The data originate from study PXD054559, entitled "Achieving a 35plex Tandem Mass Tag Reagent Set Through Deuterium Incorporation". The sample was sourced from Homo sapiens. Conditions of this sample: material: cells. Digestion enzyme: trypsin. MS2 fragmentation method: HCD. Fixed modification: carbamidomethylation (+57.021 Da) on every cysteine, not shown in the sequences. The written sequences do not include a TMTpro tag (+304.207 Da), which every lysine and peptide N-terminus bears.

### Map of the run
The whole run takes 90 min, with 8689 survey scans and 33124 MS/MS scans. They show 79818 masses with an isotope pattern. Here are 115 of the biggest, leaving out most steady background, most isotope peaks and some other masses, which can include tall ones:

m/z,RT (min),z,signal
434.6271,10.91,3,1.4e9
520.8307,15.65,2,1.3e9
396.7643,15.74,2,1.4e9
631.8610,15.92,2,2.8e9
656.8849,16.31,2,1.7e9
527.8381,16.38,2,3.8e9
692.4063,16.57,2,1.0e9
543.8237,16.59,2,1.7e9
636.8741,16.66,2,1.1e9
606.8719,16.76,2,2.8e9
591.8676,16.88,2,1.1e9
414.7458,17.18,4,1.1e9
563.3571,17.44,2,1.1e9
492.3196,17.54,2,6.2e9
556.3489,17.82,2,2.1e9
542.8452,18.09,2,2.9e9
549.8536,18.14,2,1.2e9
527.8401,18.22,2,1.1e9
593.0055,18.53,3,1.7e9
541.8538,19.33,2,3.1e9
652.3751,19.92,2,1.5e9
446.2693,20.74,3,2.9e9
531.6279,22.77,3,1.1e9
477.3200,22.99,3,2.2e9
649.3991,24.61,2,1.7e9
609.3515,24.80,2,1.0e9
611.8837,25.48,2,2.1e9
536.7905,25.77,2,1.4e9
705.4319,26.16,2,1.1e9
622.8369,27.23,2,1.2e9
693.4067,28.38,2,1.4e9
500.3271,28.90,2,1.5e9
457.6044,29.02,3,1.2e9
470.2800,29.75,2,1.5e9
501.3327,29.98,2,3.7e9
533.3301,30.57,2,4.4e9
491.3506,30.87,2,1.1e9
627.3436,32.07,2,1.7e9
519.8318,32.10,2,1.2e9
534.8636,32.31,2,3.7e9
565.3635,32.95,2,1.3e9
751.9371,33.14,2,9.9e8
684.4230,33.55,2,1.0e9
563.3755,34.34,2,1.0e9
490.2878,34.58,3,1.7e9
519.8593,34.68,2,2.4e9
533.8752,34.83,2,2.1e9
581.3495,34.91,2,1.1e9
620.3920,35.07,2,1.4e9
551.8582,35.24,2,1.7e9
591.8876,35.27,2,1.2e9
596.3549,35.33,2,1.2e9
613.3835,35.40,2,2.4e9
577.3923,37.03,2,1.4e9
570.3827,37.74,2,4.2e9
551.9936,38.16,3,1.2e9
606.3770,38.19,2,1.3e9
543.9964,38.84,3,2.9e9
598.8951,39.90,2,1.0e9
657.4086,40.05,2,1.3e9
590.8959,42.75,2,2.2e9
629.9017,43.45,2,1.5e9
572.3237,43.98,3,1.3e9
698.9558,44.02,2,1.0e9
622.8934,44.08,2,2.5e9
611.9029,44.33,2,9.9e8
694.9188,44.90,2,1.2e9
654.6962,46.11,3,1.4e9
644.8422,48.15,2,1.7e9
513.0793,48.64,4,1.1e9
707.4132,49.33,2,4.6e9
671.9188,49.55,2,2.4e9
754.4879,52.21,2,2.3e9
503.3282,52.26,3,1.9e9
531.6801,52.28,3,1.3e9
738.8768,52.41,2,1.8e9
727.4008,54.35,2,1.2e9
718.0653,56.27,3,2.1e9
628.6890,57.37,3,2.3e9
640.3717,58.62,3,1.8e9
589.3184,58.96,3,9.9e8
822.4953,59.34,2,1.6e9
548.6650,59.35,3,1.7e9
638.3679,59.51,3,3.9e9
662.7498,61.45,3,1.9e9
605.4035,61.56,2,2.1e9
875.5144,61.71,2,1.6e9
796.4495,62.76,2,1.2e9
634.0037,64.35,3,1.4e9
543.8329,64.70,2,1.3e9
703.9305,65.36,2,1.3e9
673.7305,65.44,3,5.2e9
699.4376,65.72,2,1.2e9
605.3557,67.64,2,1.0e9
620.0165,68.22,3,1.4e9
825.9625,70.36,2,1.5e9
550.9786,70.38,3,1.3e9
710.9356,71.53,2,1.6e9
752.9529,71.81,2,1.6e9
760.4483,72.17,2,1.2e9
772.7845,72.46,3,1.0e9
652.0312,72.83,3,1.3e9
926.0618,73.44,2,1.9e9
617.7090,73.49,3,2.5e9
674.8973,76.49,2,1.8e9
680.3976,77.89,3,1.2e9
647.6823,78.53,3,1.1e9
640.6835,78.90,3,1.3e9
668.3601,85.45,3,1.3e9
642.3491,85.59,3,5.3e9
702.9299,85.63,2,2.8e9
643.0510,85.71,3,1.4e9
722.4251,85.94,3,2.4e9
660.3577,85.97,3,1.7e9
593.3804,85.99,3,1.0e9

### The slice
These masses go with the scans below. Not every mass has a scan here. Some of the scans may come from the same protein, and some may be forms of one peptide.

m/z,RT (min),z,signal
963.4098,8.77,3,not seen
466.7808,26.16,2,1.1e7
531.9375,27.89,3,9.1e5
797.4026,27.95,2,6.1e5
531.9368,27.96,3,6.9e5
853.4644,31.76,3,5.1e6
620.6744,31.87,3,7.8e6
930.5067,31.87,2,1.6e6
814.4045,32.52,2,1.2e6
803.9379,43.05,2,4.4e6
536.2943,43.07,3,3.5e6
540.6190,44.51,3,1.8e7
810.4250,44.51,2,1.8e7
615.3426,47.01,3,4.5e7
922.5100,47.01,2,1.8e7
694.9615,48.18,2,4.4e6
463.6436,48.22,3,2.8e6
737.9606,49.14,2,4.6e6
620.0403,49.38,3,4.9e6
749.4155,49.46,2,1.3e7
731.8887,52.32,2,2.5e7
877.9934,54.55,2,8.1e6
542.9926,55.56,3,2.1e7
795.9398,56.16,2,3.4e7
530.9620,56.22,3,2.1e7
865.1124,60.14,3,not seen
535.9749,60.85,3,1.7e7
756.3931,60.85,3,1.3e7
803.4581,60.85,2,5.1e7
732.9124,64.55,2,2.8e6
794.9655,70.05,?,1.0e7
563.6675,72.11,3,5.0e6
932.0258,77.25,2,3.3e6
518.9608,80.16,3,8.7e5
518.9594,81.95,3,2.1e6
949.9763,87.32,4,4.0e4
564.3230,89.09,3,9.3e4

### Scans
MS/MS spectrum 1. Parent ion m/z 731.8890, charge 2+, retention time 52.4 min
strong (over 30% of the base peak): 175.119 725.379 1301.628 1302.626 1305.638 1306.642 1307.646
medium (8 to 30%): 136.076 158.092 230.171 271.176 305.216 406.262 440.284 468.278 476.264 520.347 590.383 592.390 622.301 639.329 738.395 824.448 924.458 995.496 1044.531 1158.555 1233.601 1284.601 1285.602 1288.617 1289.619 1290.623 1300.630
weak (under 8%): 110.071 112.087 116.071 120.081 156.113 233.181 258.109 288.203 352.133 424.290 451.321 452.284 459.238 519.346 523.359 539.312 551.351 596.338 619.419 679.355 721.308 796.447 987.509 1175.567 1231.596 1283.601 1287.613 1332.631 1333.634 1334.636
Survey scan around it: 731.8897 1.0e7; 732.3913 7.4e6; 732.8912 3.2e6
Peak assignments: 175.119 [y1 +R], 288.203 [y2 +I], 476.264 [y4 +GM], 639.329 [y5 +Y], 738.395 [y6 +V], 924.458 [y8 +GE], 995.496 [y9 +A], 468.278 [b1 +Y], 539.312 [b2 +A], 596.338 [b3 +G], 725.379 [b4 +E], 824.448 [b5 +V], 987.509 [b6 +Y], 1044.531 [b7 +G], 1175.567 [b8 +M], 158.092 [y1-17], 271.176 [y2-17], 459.238 [y4-17], 622.301 [y5-17], 440.284 [a1], 796.447 [a5], 258.109 [int AGE], 352.133 [int YGM], 112.087 [imm R-17], 136.076 [imm Y], 305.216 [cleaved tag]
Possible peptides:
1. YAGEVYGMIR 99%
From: Phosphatidylinositol 4-kinase alpha (PI4KA, P42356)

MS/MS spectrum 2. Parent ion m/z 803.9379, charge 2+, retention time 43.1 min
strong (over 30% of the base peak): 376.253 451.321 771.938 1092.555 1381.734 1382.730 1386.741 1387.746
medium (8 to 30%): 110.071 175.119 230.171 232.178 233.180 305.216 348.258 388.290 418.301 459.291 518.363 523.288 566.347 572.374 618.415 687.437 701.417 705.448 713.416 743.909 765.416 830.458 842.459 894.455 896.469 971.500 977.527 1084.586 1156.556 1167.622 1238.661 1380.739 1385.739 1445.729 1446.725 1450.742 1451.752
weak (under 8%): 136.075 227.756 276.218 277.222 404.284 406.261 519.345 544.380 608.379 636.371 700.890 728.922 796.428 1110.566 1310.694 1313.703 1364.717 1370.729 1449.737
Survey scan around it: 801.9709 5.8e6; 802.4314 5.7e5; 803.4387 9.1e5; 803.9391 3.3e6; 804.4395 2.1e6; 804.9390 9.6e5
Peak assignments: 451.321 [y1 +K], 566.347 [y2 +D], 713.416 [y3 +F], 842.459 [y4 +E], 971.500 [y5 +E], 1084.586 [y6 +I], 376.253 [b1 +A], 523.288 [b2 +M[+15.9949]], 636.371 [b3 +I], 765.416 [b4 +E], 894.455 [b5 +E], 1156.556 [b7 +FD], 1167.622 [y7-64], 459.291 [b2-64], 572.374 [b3-64], 701.417 [b4-64], 830.458 [b5-64], 977.527 [b6-64], 1092.555 [b7-64], 348.258 [a1], 608.379 [a3], 771.938 [prec-64^2], 305.216 [cleaved tag]
Possible peptides:
1. AM[+15.9949]IEEFDK 99%
From: Centrin-3 (CETN3, O15182)

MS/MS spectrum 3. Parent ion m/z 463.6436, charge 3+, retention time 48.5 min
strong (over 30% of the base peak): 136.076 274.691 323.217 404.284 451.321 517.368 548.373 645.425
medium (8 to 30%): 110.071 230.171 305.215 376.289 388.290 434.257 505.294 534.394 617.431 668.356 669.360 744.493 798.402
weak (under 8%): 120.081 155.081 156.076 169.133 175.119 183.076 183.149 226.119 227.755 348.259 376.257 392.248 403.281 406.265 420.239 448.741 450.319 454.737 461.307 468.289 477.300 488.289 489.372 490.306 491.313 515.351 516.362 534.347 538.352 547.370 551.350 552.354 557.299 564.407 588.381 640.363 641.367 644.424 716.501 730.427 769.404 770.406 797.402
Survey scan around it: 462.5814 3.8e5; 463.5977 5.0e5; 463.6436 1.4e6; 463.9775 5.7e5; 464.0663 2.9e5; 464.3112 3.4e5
Peak assignments: 451.321 [y1 +K], 548.373 [y2 +P], 274.691 [y2^2], 323.217 [y3^2 +P], 404.284 [b1 +V], 517.368 [b2 +I], 645.425 [b3 +Q], 744.493 [b4 +V], 376.289 [a1], 489.372 [a2], 617.431 [a3], 716.501 [a4], 305.215 [cleaved tag]
Possible peptides:
1. VIQVPPK 99%
From: Methanethiol oxidase (SELENBP1, Q13228)

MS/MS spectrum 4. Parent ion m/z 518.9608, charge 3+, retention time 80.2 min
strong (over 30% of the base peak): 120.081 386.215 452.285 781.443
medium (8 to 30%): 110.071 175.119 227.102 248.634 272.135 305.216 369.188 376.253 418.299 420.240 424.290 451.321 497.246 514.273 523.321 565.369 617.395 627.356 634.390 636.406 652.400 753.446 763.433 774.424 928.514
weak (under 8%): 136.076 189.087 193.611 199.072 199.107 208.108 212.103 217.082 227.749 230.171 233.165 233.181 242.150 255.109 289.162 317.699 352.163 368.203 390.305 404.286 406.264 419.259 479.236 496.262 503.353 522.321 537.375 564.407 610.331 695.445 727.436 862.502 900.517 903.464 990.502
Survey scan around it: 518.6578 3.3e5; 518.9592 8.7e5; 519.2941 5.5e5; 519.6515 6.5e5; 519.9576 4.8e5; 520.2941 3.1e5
Peak assignments: 175.119 [y1 +R], 289.162 [y2 +N], 386.215 [y3 +P], 193.611 [y3^2], 514.273 [y4 +Q], 627.356 [y5 +L], 774.424 [y6 +F], 903.464 [y7 +E], 990.502 [y8 +S], 452.285 [b1 +F], 565.369 [b2 +I], 652.400 [b3 +S], 781.443 [b4 +E], 928.514 [b5 +F], 272.135 [y2-17], 368.203 [y3-18], 369.188 [y3-17], 496.262 [y4-18], 497.246 [y4-17], 610.331 [y5-17], 634.390 [b3-18], 763.433 [b4-18], 424.290 [a1], 537.375 [a2], 753.446 [a4], 900.517 [a5], 189.087 [int SE-28], 199.072 [int SE-18], 212.103 [int PN], 217.082 [int SE], 242.150 [int LQ], 120.081 [imm F], 305.216 [cleaved tag]
Possible peptides:
1. FISEFLQPNR 99%
From: 2'-5'-oligoadenylate synthase 3 (OAS3, Q9Y6K5)

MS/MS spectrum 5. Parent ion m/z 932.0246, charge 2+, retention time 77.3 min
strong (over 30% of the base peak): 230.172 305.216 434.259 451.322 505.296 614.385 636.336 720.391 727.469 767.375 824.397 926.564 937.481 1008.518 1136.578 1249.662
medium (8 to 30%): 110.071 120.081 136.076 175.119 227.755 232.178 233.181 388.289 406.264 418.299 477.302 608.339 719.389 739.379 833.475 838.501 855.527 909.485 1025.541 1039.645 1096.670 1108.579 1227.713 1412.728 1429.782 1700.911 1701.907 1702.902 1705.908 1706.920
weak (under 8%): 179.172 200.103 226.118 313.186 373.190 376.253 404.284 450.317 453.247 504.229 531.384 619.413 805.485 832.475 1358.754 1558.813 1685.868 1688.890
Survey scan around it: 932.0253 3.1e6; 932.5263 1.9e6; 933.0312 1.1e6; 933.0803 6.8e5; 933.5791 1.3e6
Peak assignments: 451.322 [y1 +K], 614.385 [y2 +Y], 727.469 [y3 +L], 855.527 [y4 +Q], 926.564 [y5 +A], 1039.645 [y6 +L], 1096.670 [y7 +G], 1227.713 [y8 +M], 1358.754 [y9 +M], 1429.782 [y10 +A], 434.259 [b1 +E], 505.296 [b2 +A], 636.336 [b3 +M], 767.375 [b4 +M], 824.397 [b5 +G], 937.481 [b6 +L], 1008.518 [b7 +A], 1136.578 [b8 +Q], 1249.662 [b9 +L], 1412.728 [b10 +Y], 838.501 [y4-17], 406.264 [a1], 477.302 [a2], 608.339 [a3], 739.379 [a4], 909.485 [a6], 1108.579 [a8], 200.103 [int AQ], 313.186 [int LAQ], 373.190 [int MGLA], 136.076 [imm Y], 305.216 [cleaved tag]
Possible peptides:
1. EAMMGLAQLYK 60%
2. EAMMGLAQIYK 35%
The I/L forms fit the peaks equally well.
From: Sister chromatid cohesion protein PDS5 homolog A (PDS5A, Q29RF7) (or a close relative)

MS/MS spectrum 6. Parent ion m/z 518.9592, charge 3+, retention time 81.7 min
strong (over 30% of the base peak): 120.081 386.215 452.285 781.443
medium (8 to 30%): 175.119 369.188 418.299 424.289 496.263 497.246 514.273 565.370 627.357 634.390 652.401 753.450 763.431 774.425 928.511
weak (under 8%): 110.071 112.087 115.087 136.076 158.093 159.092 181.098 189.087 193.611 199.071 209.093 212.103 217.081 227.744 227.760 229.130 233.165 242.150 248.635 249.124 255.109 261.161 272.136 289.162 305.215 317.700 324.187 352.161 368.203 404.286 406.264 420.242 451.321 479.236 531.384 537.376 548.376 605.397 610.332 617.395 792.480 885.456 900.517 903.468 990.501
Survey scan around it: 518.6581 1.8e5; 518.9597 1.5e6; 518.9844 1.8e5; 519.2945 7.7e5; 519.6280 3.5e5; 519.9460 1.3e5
The same precursor as scan 4, but 2 min later. Shared peaks include scan 4's y2, y3, y3^2, y4, y5, y6, y7 and y8.
Peak assignments: 175.119 [y1 +R], 289.162 [y2 +N], 386.215 [y3 +P], 193.611 [y3^2], 514.273 [y4 +Q], 627.357 [y5 +L], 774.425 [y6 +F], 903.468 [y7 +E], 990.501 [y8 +S], 452.285 [b1 +F], 565.370 [b2 +I], 652.401 [b3 +S], 781.443 [b4 +E], 928.511 [b5 +F], 158.093 [y1-17], 272.136 [y2-17], 368.203 [y3-18], 369.188 [y3-17], 496.263 [y4-18], 497.246 [y4-17], 249.124 [y4-17^2], 610.332 [y5-17], 885.456 [y7-18], 634.390 [b3-18], 763.431 [b4-18], 424.289 [a1], 537.376 [a2], 753.450 [a4], 900.517 [a5], 189.087 [int SE-28], 199.071 [int SE-18], 212.103 [int PN], 217.081 [int SE], 233.165 [int FL-28], 242.150 [int LQ], 261.161 [int FL], 112.087 [imm R-17], 120.081 [imm F], 305.215 [cleaved tag]
Possible peptides:
1. FISEFLQPNR 99%
From: 2'-5'-oligoadenylate synthase 3 (OAS3, Q9Y6K5)

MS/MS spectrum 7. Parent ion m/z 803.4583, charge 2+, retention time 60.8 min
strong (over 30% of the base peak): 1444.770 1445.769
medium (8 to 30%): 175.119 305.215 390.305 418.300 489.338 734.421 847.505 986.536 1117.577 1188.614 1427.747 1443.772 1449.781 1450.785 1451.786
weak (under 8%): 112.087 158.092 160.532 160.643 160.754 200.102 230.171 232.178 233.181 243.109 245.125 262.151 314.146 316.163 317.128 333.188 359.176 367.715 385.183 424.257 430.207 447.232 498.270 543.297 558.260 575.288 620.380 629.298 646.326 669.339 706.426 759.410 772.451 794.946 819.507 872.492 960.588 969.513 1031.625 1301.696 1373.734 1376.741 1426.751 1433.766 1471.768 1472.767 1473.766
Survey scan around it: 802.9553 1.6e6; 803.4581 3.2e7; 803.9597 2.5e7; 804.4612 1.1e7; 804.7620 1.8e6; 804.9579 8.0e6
Peak assignments: 175.119 [y1 +R], 262.151 [y2 +S], 333.188 [y3 +A], 447.232 [y4 +N], 575.288 [y5 +Q], 646.326 [y6 +A], 759.410 [y7 +L], 872.492 [y8 +I], 986.536 [y9 +N], 1117.577 [y10 +M], 1188.614 [y11 +A], 418.300 [b1 +L], 489.338 [b2 +A], 620.380 [b3 +M], 734.421 [b4 +N], 847.505 [b5 +I], 960.588 [b6 +L], 1031.625 [b7 +A], 158.092 [y1-17], 245.125 [y2-17], 316.163 [y3-17], 430.207 [y4-17], 558.260 [y5-17], 629.298 [y6-17], 969.513 [y9-17], 390.305 [a1], 706.426 [a4], 819.507 [a5], 794.946 [prec-17^2], 314.146 [int AQN], 317.128 [int AMN], 359.176 [int MNI], 385.183 [int AQNA], 112.087 [imm R-17], 305.215 [cleaved tag]
Possible peptides:
1. LAMNILAQNASR 99%
From: 1-phosphatidylinositol 4,5-bisphosphate phosphodiesterase beta-3 (PLCB3, Q01970)

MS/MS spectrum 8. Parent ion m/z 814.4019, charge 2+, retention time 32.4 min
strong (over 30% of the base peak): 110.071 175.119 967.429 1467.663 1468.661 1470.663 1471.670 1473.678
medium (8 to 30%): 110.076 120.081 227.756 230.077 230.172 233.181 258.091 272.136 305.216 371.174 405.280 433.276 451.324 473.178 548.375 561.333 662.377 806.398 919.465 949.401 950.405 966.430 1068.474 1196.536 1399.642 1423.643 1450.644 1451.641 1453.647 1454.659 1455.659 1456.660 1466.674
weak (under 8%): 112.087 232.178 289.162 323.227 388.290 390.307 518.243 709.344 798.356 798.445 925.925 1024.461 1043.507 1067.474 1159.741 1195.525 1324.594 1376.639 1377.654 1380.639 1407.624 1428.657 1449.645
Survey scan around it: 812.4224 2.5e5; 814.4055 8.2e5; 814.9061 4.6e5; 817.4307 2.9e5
Peak assignments: 175.119 [y1 +R], 289.162 [y2 +N], 709.344 [y5 +LFC], 966.430 [y7 +PC], 1067.474 [y8 +T], 1195.525 [y9 +Q], 433.276 [b1 +Q], 561.333 [b2 +Q], 662.377 [b3 +T], 919.465 [b5 +PC], 272.136 [y2-17], 949.401 [y7-17], 405.280 [a1], 112.087 [imm R-17], 120.081 [imm F], 305.216 [cleaved tag]
Possible peptides:
1. QQTPCLFCNR 99%
From: Protein arginine N-methyltransferase 3 (PRMT3, O60678)

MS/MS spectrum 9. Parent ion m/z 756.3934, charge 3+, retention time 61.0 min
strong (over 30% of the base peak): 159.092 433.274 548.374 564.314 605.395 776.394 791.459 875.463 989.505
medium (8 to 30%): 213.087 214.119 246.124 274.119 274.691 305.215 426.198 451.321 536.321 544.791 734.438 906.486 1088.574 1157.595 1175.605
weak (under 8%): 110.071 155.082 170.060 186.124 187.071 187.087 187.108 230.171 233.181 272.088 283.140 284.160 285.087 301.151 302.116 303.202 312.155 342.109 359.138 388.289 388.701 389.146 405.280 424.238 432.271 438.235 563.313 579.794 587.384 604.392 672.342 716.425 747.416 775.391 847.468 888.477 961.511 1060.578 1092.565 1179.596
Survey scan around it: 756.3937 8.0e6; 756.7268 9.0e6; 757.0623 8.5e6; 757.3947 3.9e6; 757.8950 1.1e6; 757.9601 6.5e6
Peak assignments: 451.321 [y1 +K], 548.374 [y2 +P], 274.691 [y2^2], 605.395 [y3 +G], 303.202 [y3^2], 734.438 [y4 +E], 791.459 [y5 +G], 906.486 [y6 +D], 1092.565 [y7 +W], 1179.596 [y8 +S], 433.274 [b1 +Q], 564.314 [b2 +M], 776.394 [b4 +PD], 875.463 [b5 +V], 989.505 [b6 +N], 1088.574 [b7 +V], 1175.605 [b8 +S], 587.384 [y3-18], 716.425 [y4-18], 888.477 [y6-18], 1157.595 [b8-18], 405.280 [a1], 536.321 [a2], 847.468 [a5], 961.511 [a6], 1060.578 [a7], 155.082 [int GP], 186.124 [int VN-28], 187.071 [int GE], 187.108 [int VS], 213.087 [int PD], 214.119 [int VN], 246.124 [int SW-28], 274.119 [int SW], 283.140 [int NVS-18], 301.151 [int NVS], 302.116 [int WD], 312.155 [int PDV], 359.138 [int WDG], 389.146 [int SWD], 426.198 [int PDVN], 159.092 [imm W], 305.215 [cleaved tag]
Possible peptides:
1. QMPDVNVSWDGEGPK 99%
From: Pyruvate dehydrogenase protein X component, mitochondrial (PDHX, O00330)

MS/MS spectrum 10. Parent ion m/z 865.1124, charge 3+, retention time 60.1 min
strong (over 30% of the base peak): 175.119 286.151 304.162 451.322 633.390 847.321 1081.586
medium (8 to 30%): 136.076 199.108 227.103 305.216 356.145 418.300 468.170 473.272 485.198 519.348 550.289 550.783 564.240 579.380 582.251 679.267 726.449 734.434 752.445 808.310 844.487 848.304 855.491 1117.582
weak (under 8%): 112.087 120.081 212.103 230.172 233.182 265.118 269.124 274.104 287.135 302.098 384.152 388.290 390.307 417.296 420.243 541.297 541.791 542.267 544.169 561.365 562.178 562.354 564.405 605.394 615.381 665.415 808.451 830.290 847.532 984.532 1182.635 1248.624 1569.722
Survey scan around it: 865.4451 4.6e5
Peak assignments: 451.322 [y1 +K], 579.380 [y2 +Q], 726.449 [y3 +F], 855.491 [y4 +E], 984.532 [y5 +E], 1081.586 [y6 +P], 541.297 [y6^2], 1182.635 [y7 +T], 418.300 [b1 +L], 519.348 [b2 +T], 633.390 [b3 +N], 844.487 [b5 +PN], 1117.582 [b8 +TGD], 1248.624 [b9 +M], 561.365 [y2-18], 562.354 [y2-17], 615.381 [b3-18], 390.307 [a1], 605.394 [a3], 274.104 [int TGD], 356.145 [int PEE], 485.198 [int PNTGD], 120.081 [imm F], 136.076 [imm Y], 305.216 [cleaved tag]
Possible peptides:
1. LTNPNTGDMYTPEEFQK 99%
From: Deubiquitinase OTUD6B (OTUD6B, Q8N6M0)

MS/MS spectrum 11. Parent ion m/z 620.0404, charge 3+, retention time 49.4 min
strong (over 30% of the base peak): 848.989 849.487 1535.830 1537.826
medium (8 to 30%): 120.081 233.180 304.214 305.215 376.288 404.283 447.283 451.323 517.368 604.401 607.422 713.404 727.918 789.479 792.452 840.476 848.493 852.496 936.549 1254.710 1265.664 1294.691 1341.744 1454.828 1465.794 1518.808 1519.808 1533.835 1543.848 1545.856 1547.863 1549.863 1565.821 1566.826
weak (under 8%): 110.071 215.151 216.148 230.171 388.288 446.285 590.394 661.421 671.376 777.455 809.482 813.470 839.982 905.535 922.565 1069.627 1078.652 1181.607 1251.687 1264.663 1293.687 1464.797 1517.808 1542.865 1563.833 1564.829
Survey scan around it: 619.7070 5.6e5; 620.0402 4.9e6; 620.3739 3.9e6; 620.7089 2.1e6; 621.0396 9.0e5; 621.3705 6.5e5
Peak assignments: 451.323 [y1 +K], 607.422 [y2 +R], 304.214 [y2^2], 809.482 [y4 +SD], 922.565 [y5 +L], 1069.627 [y6 +F], 1254.710 [y8 +GQ], 1341.744 [y9 +S], 671.376 [y9^2], 1454.828 [y10 +I], 727.918 [y10^2], 404.283 [b1 +V], 517.368 [b2 +I], 604.401 [b3 +S], 661.421 [b4 +G], 789.479 [b5 +Q], 936.549 [b6 +F], 1251.687 [b9 +LSD], 590.394 [y2-17], 792.452 [y4-17], 905.535 [y5-17], 376.288 [a1], 120.081 [imm F], 305.215 [cleaved tag]
Possible peptides:
1. VISGQFLSDRK 99%
From: 1-phosphatidylinositol 4,5-bisphosphate phosphodiesterase beta-3 (PLCB3, Q01970)

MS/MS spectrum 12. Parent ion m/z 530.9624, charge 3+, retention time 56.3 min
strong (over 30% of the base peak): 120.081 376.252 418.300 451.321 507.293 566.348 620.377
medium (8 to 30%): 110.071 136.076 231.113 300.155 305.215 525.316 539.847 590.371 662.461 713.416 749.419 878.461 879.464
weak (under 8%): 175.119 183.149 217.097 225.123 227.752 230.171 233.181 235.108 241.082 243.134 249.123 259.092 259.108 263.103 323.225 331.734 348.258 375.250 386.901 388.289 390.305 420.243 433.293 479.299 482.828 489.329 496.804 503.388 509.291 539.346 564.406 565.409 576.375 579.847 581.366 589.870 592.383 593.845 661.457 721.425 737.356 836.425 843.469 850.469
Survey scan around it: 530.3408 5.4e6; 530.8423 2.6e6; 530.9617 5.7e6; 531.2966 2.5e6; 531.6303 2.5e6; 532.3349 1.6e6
Compared with scan 2, the neutral mass is about 16.00 Da lighter. Shared peaks include scan 2's b1, y1, y2 and y3. Shifted by that mass: that scan's b2 to 507.293, b3 to 620.377, b4 to 749.419, b5 to 878.461.
Peak assignments: 451.321 [y1 +K], 566.348 [y2 +D], 713.416 [y3 +F], 376.252 [b1 +A], 507.293 [b2 +M], 620.377 [b3 +I], 749.419 [b4 +E], 878.461 [b5 +E], 348.258 [a1], 479.299 [a2], 592.383 [a3], 721.425 [a4], 850.469 [a5], 225.123 [int IE-18], 235.108 [int FD-28], 241.082 [int EE-18], 243.134 [int IE], 259.092 [int EE], 263.103 [int FD], 120.081 [imm F], 305.215 [cleaved tag]
Possible peptides:
1. AMIEEFDK 99%
From: Centrin-3 (CETN3, O15182)

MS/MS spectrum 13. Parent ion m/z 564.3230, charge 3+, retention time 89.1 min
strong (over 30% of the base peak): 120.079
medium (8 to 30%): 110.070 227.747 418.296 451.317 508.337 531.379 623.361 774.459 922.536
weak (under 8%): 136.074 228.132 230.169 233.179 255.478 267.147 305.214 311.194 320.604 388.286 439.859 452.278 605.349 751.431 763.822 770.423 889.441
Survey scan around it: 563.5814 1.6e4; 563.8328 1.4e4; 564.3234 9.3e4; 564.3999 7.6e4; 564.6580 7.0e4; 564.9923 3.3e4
Peak assignments: none
Possible peptides: none found

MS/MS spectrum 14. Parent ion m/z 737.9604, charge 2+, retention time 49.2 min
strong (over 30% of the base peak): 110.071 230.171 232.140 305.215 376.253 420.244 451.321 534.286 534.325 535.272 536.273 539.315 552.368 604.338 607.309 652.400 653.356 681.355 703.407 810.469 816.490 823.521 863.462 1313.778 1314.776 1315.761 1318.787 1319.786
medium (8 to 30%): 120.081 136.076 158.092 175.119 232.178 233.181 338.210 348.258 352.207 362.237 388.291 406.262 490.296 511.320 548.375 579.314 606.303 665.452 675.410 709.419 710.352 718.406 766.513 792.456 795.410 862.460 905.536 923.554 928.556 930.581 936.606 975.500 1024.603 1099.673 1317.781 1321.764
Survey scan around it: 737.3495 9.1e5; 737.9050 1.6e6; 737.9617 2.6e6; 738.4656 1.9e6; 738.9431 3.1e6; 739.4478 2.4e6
Peak assignments: 451.321 [y1 +K], 552.368 [y2 +T], 665.452 [y3 +I], 823.521 [y5 +GT], 936.606 [y6 +L], 1099.673 [y7 +Y], 376.253 [b1 +A], 539.315 [b2 +Y], 652.400 [b3 +L], 709.419 [b4 +G], 810.469 [b5 +T], 923.554 [b6 +I], 1024.603 [b7 +T], 792.456 [b5-18], 905.536 [b6-18], 348.258 [a1], 511.320 [a2], 136.076 [imm Y], 305.215 [cleaved tag]
Possible peptides:
1. AYLGTITK 99%
From: COP9 signalosome complex subunit 6 (COPS6, Q7L5N1)

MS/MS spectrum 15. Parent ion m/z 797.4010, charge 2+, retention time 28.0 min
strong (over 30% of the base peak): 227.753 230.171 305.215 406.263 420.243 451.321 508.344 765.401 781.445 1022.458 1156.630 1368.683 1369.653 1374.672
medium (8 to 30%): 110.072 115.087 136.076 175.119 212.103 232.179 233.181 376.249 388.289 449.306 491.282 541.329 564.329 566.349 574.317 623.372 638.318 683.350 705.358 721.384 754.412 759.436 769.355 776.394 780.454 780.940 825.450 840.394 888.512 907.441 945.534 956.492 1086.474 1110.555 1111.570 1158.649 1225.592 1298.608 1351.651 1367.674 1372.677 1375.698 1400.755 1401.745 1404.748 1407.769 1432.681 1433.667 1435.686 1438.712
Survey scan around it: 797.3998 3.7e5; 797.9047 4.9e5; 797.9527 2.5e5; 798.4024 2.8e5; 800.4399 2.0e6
Peak assignments: 451.321 [y1 +K], 508.344 [y2 +G], 623.372 [y3 +N[+0.9840]], 754.412 [y4 +M], 825.450 [y5 +A], 956.492 [y6 +M], 420.243 [b1 +D], 491.282 [b2 +A], 638.318 [b3 +M[+15.9949]], 769.355 [b4 +M], 840.394 [b5 +A], 1086.474 [b7 +MN[+0.9840]], 574.317 [b3-64], 705.358 [b4-64], 776.394 [b5-64], 907.441 [b6-64], 765.401 [prec-64^2], 305.215 [cleaved tag]
Possible peptides:
1. DAM[+15.9949]MAMN[+0.9840]GK 99%
From: Cold-inducible RNA-binding protein (CIRBP, Q14011)

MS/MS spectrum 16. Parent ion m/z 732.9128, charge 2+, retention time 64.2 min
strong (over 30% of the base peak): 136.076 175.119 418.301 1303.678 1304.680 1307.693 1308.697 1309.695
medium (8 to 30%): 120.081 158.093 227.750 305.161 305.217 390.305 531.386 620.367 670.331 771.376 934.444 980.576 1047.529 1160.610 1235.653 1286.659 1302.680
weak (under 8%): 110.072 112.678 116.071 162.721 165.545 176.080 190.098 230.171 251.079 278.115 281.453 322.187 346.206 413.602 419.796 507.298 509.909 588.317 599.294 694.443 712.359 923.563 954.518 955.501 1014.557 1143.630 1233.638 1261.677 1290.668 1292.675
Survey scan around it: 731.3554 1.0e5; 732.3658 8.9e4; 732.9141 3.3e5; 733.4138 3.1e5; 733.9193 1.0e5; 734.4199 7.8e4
Peak assignments: 175.119 [y1 +R], 322.187 [y2 +F], 599.294 [y5 +GGY], 670.331 [y6 +A], 771.376 [y7 +T], 934.444 [y8 +Y], 1047.529 [y9 +I], 418.301 [b1 +L], 531.386 [b2 +I], 694.443 [b3 +Y], 923.563 [b6 +TAG], 980.576 [b7 +G], 1143.630 [b8 +Y], 158.093 [y1-17], 305.161 [y2-17], 390.305 [a1], 278.115 [int GGY], 120.081 [imm F], 136.076 [imm Y], 305.217 [cleaved tag]
Possible peptides:
1. LIYTAGGYFR 99%
From: Kelch-like ECH-associated protein 1 (KEAP1, Q14145)

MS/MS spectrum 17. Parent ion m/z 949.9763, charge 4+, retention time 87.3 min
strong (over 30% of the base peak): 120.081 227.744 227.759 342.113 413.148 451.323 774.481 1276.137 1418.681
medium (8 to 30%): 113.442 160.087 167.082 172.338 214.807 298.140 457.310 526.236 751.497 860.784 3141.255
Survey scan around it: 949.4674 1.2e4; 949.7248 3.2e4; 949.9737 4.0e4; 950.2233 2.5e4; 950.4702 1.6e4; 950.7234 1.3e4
Peak assignments: none
Possible peptides: unidentified

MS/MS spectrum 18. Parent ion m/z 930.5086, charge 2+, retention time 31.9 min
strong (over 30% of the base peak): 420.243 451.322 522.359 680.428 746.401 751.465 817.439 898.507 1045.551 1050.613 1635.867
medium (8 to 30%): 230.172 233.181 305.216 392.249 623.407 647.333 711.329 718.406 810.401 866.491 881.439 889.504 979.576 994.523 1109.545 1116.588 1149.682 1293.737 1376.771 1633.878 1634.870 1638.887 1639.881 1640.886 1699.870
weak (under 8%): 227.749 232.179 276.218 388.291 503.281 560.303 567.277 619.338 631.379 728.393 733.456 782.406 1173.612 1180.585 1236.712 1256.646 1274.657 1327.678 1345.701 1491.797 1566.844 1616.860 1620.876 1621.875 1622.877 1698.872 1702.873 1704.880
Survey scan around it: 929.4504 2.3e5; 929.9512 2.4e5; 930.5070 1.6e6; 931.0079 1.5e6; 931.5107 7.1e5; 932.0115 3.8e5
Peak assignments: 451.322 [y1 +K], 522.359 [y2 +A], 623.407 [y3 +T], 680.428 [y4 +G], 751.465 [y5 +A], 866.491 [y6 +D], 979.576 [y7 +L], 1050.613 [y8 +A], 1149.682 [y9 +V], 1236.712 [y10 +S], 1293.737 [y11 +G], 420.243 [b1 +D], 567.277 [b2 +M[+15.9949]], 711.329 [b4 +GS], 810.401 [b5 +V], 881.439 [b6 +A], 994.523 [b7 +L], 1109.545 [b8 +D], 1180.585 [b9 +A], 733.456 [y5-18], 1376.771 [y12-64], 503.281 [b2-64], 560.303 [b3-64], 647.333 [b4-64], 746.401 [b5-64], 817.439 [b6-64], 1045.551 [b8-64], 1116.588 [b9-64], 1173.612 [b10-64], 1274.657 [b11-64], 1345.701 [b12-64], 392.249 [a1], 782.406 [a5], 898.507 [prec-64^2], 305.216 [cleaved tag]
Possible peptides:
1. DM[+15.9949]GSVALDAGTAK 99%
From: GPN-loop GTPase 1 (GPN1, Q9HCN4)

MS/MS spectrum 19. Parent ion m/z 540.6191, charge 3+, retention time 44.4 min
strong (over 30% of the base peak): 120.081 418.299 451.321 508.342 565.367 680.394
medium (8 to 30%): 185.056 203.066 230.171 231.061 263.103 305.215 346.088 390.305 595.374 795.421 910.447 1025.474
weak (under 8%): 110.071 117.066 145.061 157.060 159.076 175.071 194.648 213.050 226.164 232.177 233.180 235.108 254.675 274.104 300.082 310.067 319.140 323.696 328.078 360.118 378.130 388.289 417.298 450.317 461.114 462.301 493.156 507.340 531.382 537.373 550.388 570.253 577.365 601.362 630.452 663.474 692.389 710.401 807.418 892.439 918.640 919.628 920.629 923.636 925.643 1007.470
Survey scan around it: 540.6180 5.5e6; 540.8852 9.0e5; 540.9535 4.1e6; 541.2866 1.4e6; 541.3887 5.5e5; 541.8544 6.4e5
Peak assignments: 451.321 [y1 +K], 226.164 [y1^2], 508.342 [y2 +G], 254.675 [y2^2], 595.374 [y3 +S], 710.401 [y4 +D], 418.299 [b1 +L], 565.367 [b2 +F], 680.394 [b3 +D], 795.421 [b4 +D], 910.447 [b5 +D], 1025.474 [b6 +D], 577.365 [y3-18], 692.389 [y4-18], 807.418 [y5-18], 892.439 [b5-18], 1007.470 [b6-18], 390.305 [a1], 537.373 [a2], 117.066 [int SG-28], 145.061 [int SG], 175.071 [int DS-28], 185.056 [int DS-18], 203.066 [int DS], 231.061 [int DD], 235.108 [int FD-28], 263.103 [int FD], 346.088 [int DDD], 378.130 [int FDD], 461.114 [int DDDD], 493.156 [int FDDD], 120.081 [imm F], 305.215 [cleaved tag]
Possible peptides:
1. LFDDDDSGK 99%
From: Centrin-3 (CETN3, O15182)

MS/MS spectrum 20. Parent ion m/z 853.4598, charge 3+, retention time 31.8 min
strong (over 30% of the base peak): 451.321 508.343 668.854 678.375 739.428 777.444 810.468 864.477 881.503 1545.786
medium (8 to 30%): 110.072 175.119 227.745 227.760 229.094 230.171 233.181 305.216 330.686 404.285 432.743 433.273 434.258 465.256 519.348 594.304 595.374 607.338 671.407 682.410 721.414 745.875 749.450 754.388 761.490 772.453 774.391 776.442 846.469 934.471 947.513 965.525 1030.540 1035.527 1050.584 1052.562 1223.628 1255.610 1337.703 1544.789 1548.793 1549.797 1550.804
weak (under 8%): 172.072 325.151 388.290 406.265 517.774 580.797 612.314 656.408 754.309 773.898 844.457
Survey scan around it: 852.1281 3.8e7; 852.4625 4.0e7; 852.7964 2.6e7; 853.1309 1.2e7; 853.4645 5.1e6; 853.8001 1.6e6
Peak assignments: 451.321 [y1 +K], 508.343 [y2 +G], 595.374 [y3 +S], 682.410 [y4 +S], 739.428 [y5 +G], 810.468 [y6 +A], 881.503 [y7 +A], 433.273 [b1 +Q], 607.338 [b3 +SS], 678.375 [b4 +A], 777.444 [b5 +V], 864.477 [b6 +S], 965.525 [b7 +T], 1052.562 [b8 +S], 1223.628 [b10 +GN], 721.414 [y5-18], 432.743 [y7-17^2], 846.469 [b6-18], 947.513 [b7-18], 1035.527 [b8-17], 749.450 [a5], 172.072 [int GN], 229.094 [int NGG], 305.216 [cleaved tag]
Possible peptides:
1. QSSAVSTSGNLNGGIAAGSSGK 99%
From: Set1/Ash2 histone methyltransferase complex subunit ASH2 (ASH2L, Q9UBL3)

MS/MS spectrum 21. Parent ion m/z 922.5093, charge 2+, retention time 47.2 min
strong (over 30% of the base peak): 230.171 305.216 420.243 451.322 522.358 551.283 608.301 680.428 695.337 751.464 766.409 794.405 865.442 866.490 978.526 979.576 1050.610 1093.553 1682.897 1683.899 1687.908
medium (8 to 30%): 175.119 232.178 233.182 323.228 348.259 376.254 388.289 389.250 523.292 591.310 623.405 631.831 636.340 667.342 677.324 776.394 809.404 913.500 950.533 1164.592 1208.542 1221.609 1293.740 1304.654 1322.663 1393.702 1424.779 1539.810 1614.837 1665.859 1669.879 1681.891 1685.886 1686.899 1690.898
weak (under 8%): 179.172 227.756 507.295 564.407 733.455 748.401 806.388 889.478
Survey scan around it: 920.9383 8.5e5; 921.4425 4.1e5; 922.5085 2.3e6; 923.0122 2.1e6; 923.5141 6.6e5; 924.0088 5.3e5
Compared with scan 18, this peptide measures about 16.00 Da lighter. Recurring here: scan 18's y2, y3, y4, y5, y6, y7, y8 and y11. Shifted by that mass: scan 18's b2 to 551.283, b4 to 695.337, b5 to 794.405, b6 to 865.442, b7 to 978.526.
Peak assignments: 451.322 [y1 +K], 522.358 [y2 +A], 623.405 [y3 +T], 680.428 [y4 +G], 751.464 [y5 +A], 866.490 [y6 +D], 979.576 [y7 +L], 1050.610 [y8 +A], 1293.740 [y11 +GSV], 1424.779 [y12 +M], 420.243 [b1 +D], 551.283 [b2 +M], 608.301 [b3 +G], 695.337 [b4 +S], 794.405 [b5 +V], 865.442 [b6 +A], 978.526 [b7 +L], 1093.553 [b8 +D], 1164.592 [b9 +A], 1221.609 [b10 +G], 1322.663 [b11 +T], 1393.702 [b12 +A], 733.455 [y5-18], 677.324 [b4-18], 776.394 [b5-18], 1304.654 [b11-18], 523.292 [a2], 667.342 [a4], 766.409 [a5], 950.533 [a7], 913.500 [prec-18^2], 305.216 [cleaved tag]
Possible peptides:
1. DMGSVALDAGTAK 99%
From: GPN-loop GTPase 1 (GPN1, Q9HCN4)

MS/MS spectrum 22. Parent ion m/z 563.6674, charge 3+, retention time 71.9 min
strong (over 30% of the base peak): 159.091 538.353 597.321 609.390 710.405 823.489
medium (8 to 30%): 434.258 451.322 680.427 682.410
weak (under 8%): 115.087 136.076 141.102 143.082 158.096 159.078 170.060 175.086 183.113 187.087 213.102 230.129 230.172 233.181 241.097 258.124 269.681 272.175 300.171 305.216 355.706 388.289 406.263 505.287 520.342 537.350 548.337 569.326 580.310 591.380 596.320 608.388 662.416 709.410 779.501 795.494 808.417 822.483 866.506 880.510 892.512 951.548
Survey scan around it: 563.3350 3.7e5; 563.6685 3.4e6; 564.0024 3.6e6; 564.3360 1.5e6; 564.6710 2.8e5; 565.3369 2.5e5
Peak assignments: 451.322 [y1 +K], 538.353 [y2 +S], 269.681 [y2^2], 609.390 [y3 +A], 680.427 [y4 +A], 866.506 [y5 +W], 434.258 [b1 +E], 597.321 [b2 +Y], 710.405 [b3 +I], 823.489 [b4 +L], 520.342 [y2-18], 591.380 [y3-18], 662.416 [y4-18], 406.263 [a1], 569.326 [a2], 682.410 [a3], 795.494 [a4], 115.087 [int AA-28], 143.082 [int AA], 159.078 [int AS], 230.129 [int WA-28], 258.124 [int WA], 272.175 [int LW-28], 300.171 [int LW], 136.076 [imm Y], 159.091 [imm W], 305.216 [cleaved tag]
Possible peptides:
1. EYILWAASK 99%
From: Phosphatidylinositol 4-kinase alpha (PI4KA, P42356)

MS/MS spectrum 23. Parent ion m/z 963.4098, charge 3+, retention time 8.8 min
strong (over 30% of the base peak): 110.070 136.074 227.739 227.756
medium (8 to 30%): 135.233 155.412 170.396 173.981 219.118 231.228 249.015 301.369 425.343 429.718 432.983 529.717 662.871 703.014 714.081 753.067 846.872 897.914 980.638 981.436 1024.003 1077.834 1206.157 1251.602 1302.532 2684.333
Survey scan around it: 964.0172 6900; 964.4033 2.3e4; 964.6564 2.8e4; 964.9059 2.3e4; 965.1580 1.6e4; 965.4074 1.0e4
Peak assignments: none
Possible peptides: unassigned

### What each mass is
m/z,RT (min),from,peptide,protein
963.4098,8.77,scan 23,unknown,-
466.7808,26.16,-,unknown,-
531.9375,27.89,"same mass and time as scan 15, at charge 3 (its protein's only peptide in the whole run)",DAM[+15.9949]MAMN[+0.9840]GK,CIRBP (rests on one peptide)
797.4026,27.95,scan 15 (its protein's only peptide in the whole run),DAM[+15.9949]MAMN[+0.9840]GK,CIRBP (rests on one peptide)
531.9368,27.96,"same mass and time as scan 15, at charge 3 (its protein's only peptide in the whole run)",DAM[+15.9949]MAMN[+0.9840]GK,CIRBP (rests on one peptide)
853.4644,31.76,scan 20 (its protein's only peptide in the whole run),QSSAVSTSGNLNGGIAAGSSGK,ASH2L (rests on one peptide)
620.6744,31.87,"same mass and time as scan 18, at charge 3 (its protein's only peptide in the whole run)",DM[+15.9949]GSVALDAGTAK,GPN1 (rests on one peptide)
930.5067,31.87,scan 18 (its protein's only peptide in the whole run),DM[+15.9949]GSVALDAGTAK,GPN1 (rests on one peptide)
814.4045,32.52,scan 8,QQTPCLFCNR,PRMT3
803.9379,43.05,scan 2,AM[+15.9949]IEEFDK,CETN3
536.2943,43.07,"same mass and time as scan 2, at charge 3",AM[+15.9949]IEEFDK,CETN3
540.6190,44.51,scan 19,LFDDDDSGK,CETN3
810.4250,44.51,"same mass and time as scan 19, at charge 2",LFDDDDSGK,CETN3
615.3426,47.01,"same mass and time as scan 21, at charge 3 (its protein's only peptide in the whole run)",DMGSVALDAGTAK,GPN1 (rests on one peptide)
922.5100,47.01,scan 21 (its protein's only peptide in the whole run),DMGSVALDAGTAK,GPN1 (rests on one peptide)
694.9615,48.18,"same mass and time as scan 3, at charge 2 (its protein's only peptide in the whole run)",VIQVPPK,SELENBP1 (rests on one peptide)
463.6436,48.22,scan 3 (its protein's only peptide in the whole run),VIQVPPK,SELENBP1 (rests on one peptide)
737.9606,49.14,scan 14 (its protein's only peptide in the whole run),AYLGTITK,COPS6 (rests on one peptide)
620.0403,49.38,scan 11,VISGQFLSDRK,PLCB3
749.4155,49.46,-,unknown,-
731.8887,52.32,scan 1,YAGEVYGMIR,PI4KA
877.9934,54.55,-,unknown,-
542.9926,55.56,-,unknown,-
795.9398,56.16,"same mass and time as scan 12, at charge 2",AMIEEFDK,CETN3
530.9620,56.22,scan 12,AMIEEFDK,CETN3
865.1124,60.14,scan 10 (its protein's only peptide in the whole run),LTNPNTGDMYTPEEFQK,OTUD6B (rests on one peptide)
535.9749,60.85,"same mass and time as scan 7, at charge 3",LAMNILAQNASR,PLCB3
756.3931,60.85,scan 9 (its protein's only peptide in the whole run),QMPDVNVSWDGEGPK,PDHX (rests on one peptide)
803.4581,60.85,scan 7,LAMNILAQNASR,PLCB3
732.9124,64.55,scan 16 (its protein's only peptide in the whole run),LIYTAGGYFR,KEAP1 (rests on one peptide)
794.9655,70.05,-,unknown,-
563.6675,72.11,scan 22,EYILWAASK,PI4KA
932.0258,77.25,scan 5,EAMMGLAQLYK (I or L uncertain),PDS5A (or a close relative)
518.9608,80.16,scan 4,FISEFLQPNR,OAS3
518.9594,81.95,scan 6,FISEFLQPNR,OAS3
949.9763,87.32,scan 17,unknown,-
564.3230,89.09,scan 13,unknown,-

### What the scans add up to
- Scans 1 and 22: 2 peptides of Phosphatidylinositol 4-kinase alpha (PI4KA, P42356). These scans cover residues 1149-1158 and 1671-1679 of its 2102 residues.
- Scans 2, 12 and 19: 2 peptides of Centrin-3 (CETN3, O15182). These scans cover residues 109-117 and 141-148 of its 167 residues.
- Scans 7 and 11: 2 peptides of 1-phosphatidylinositol 4,5-bisphosphate phosphodiesterase beta-3 (PLCB3, Q01970). These scans cover residues 138-149 and 732-742 of its 1234 residues.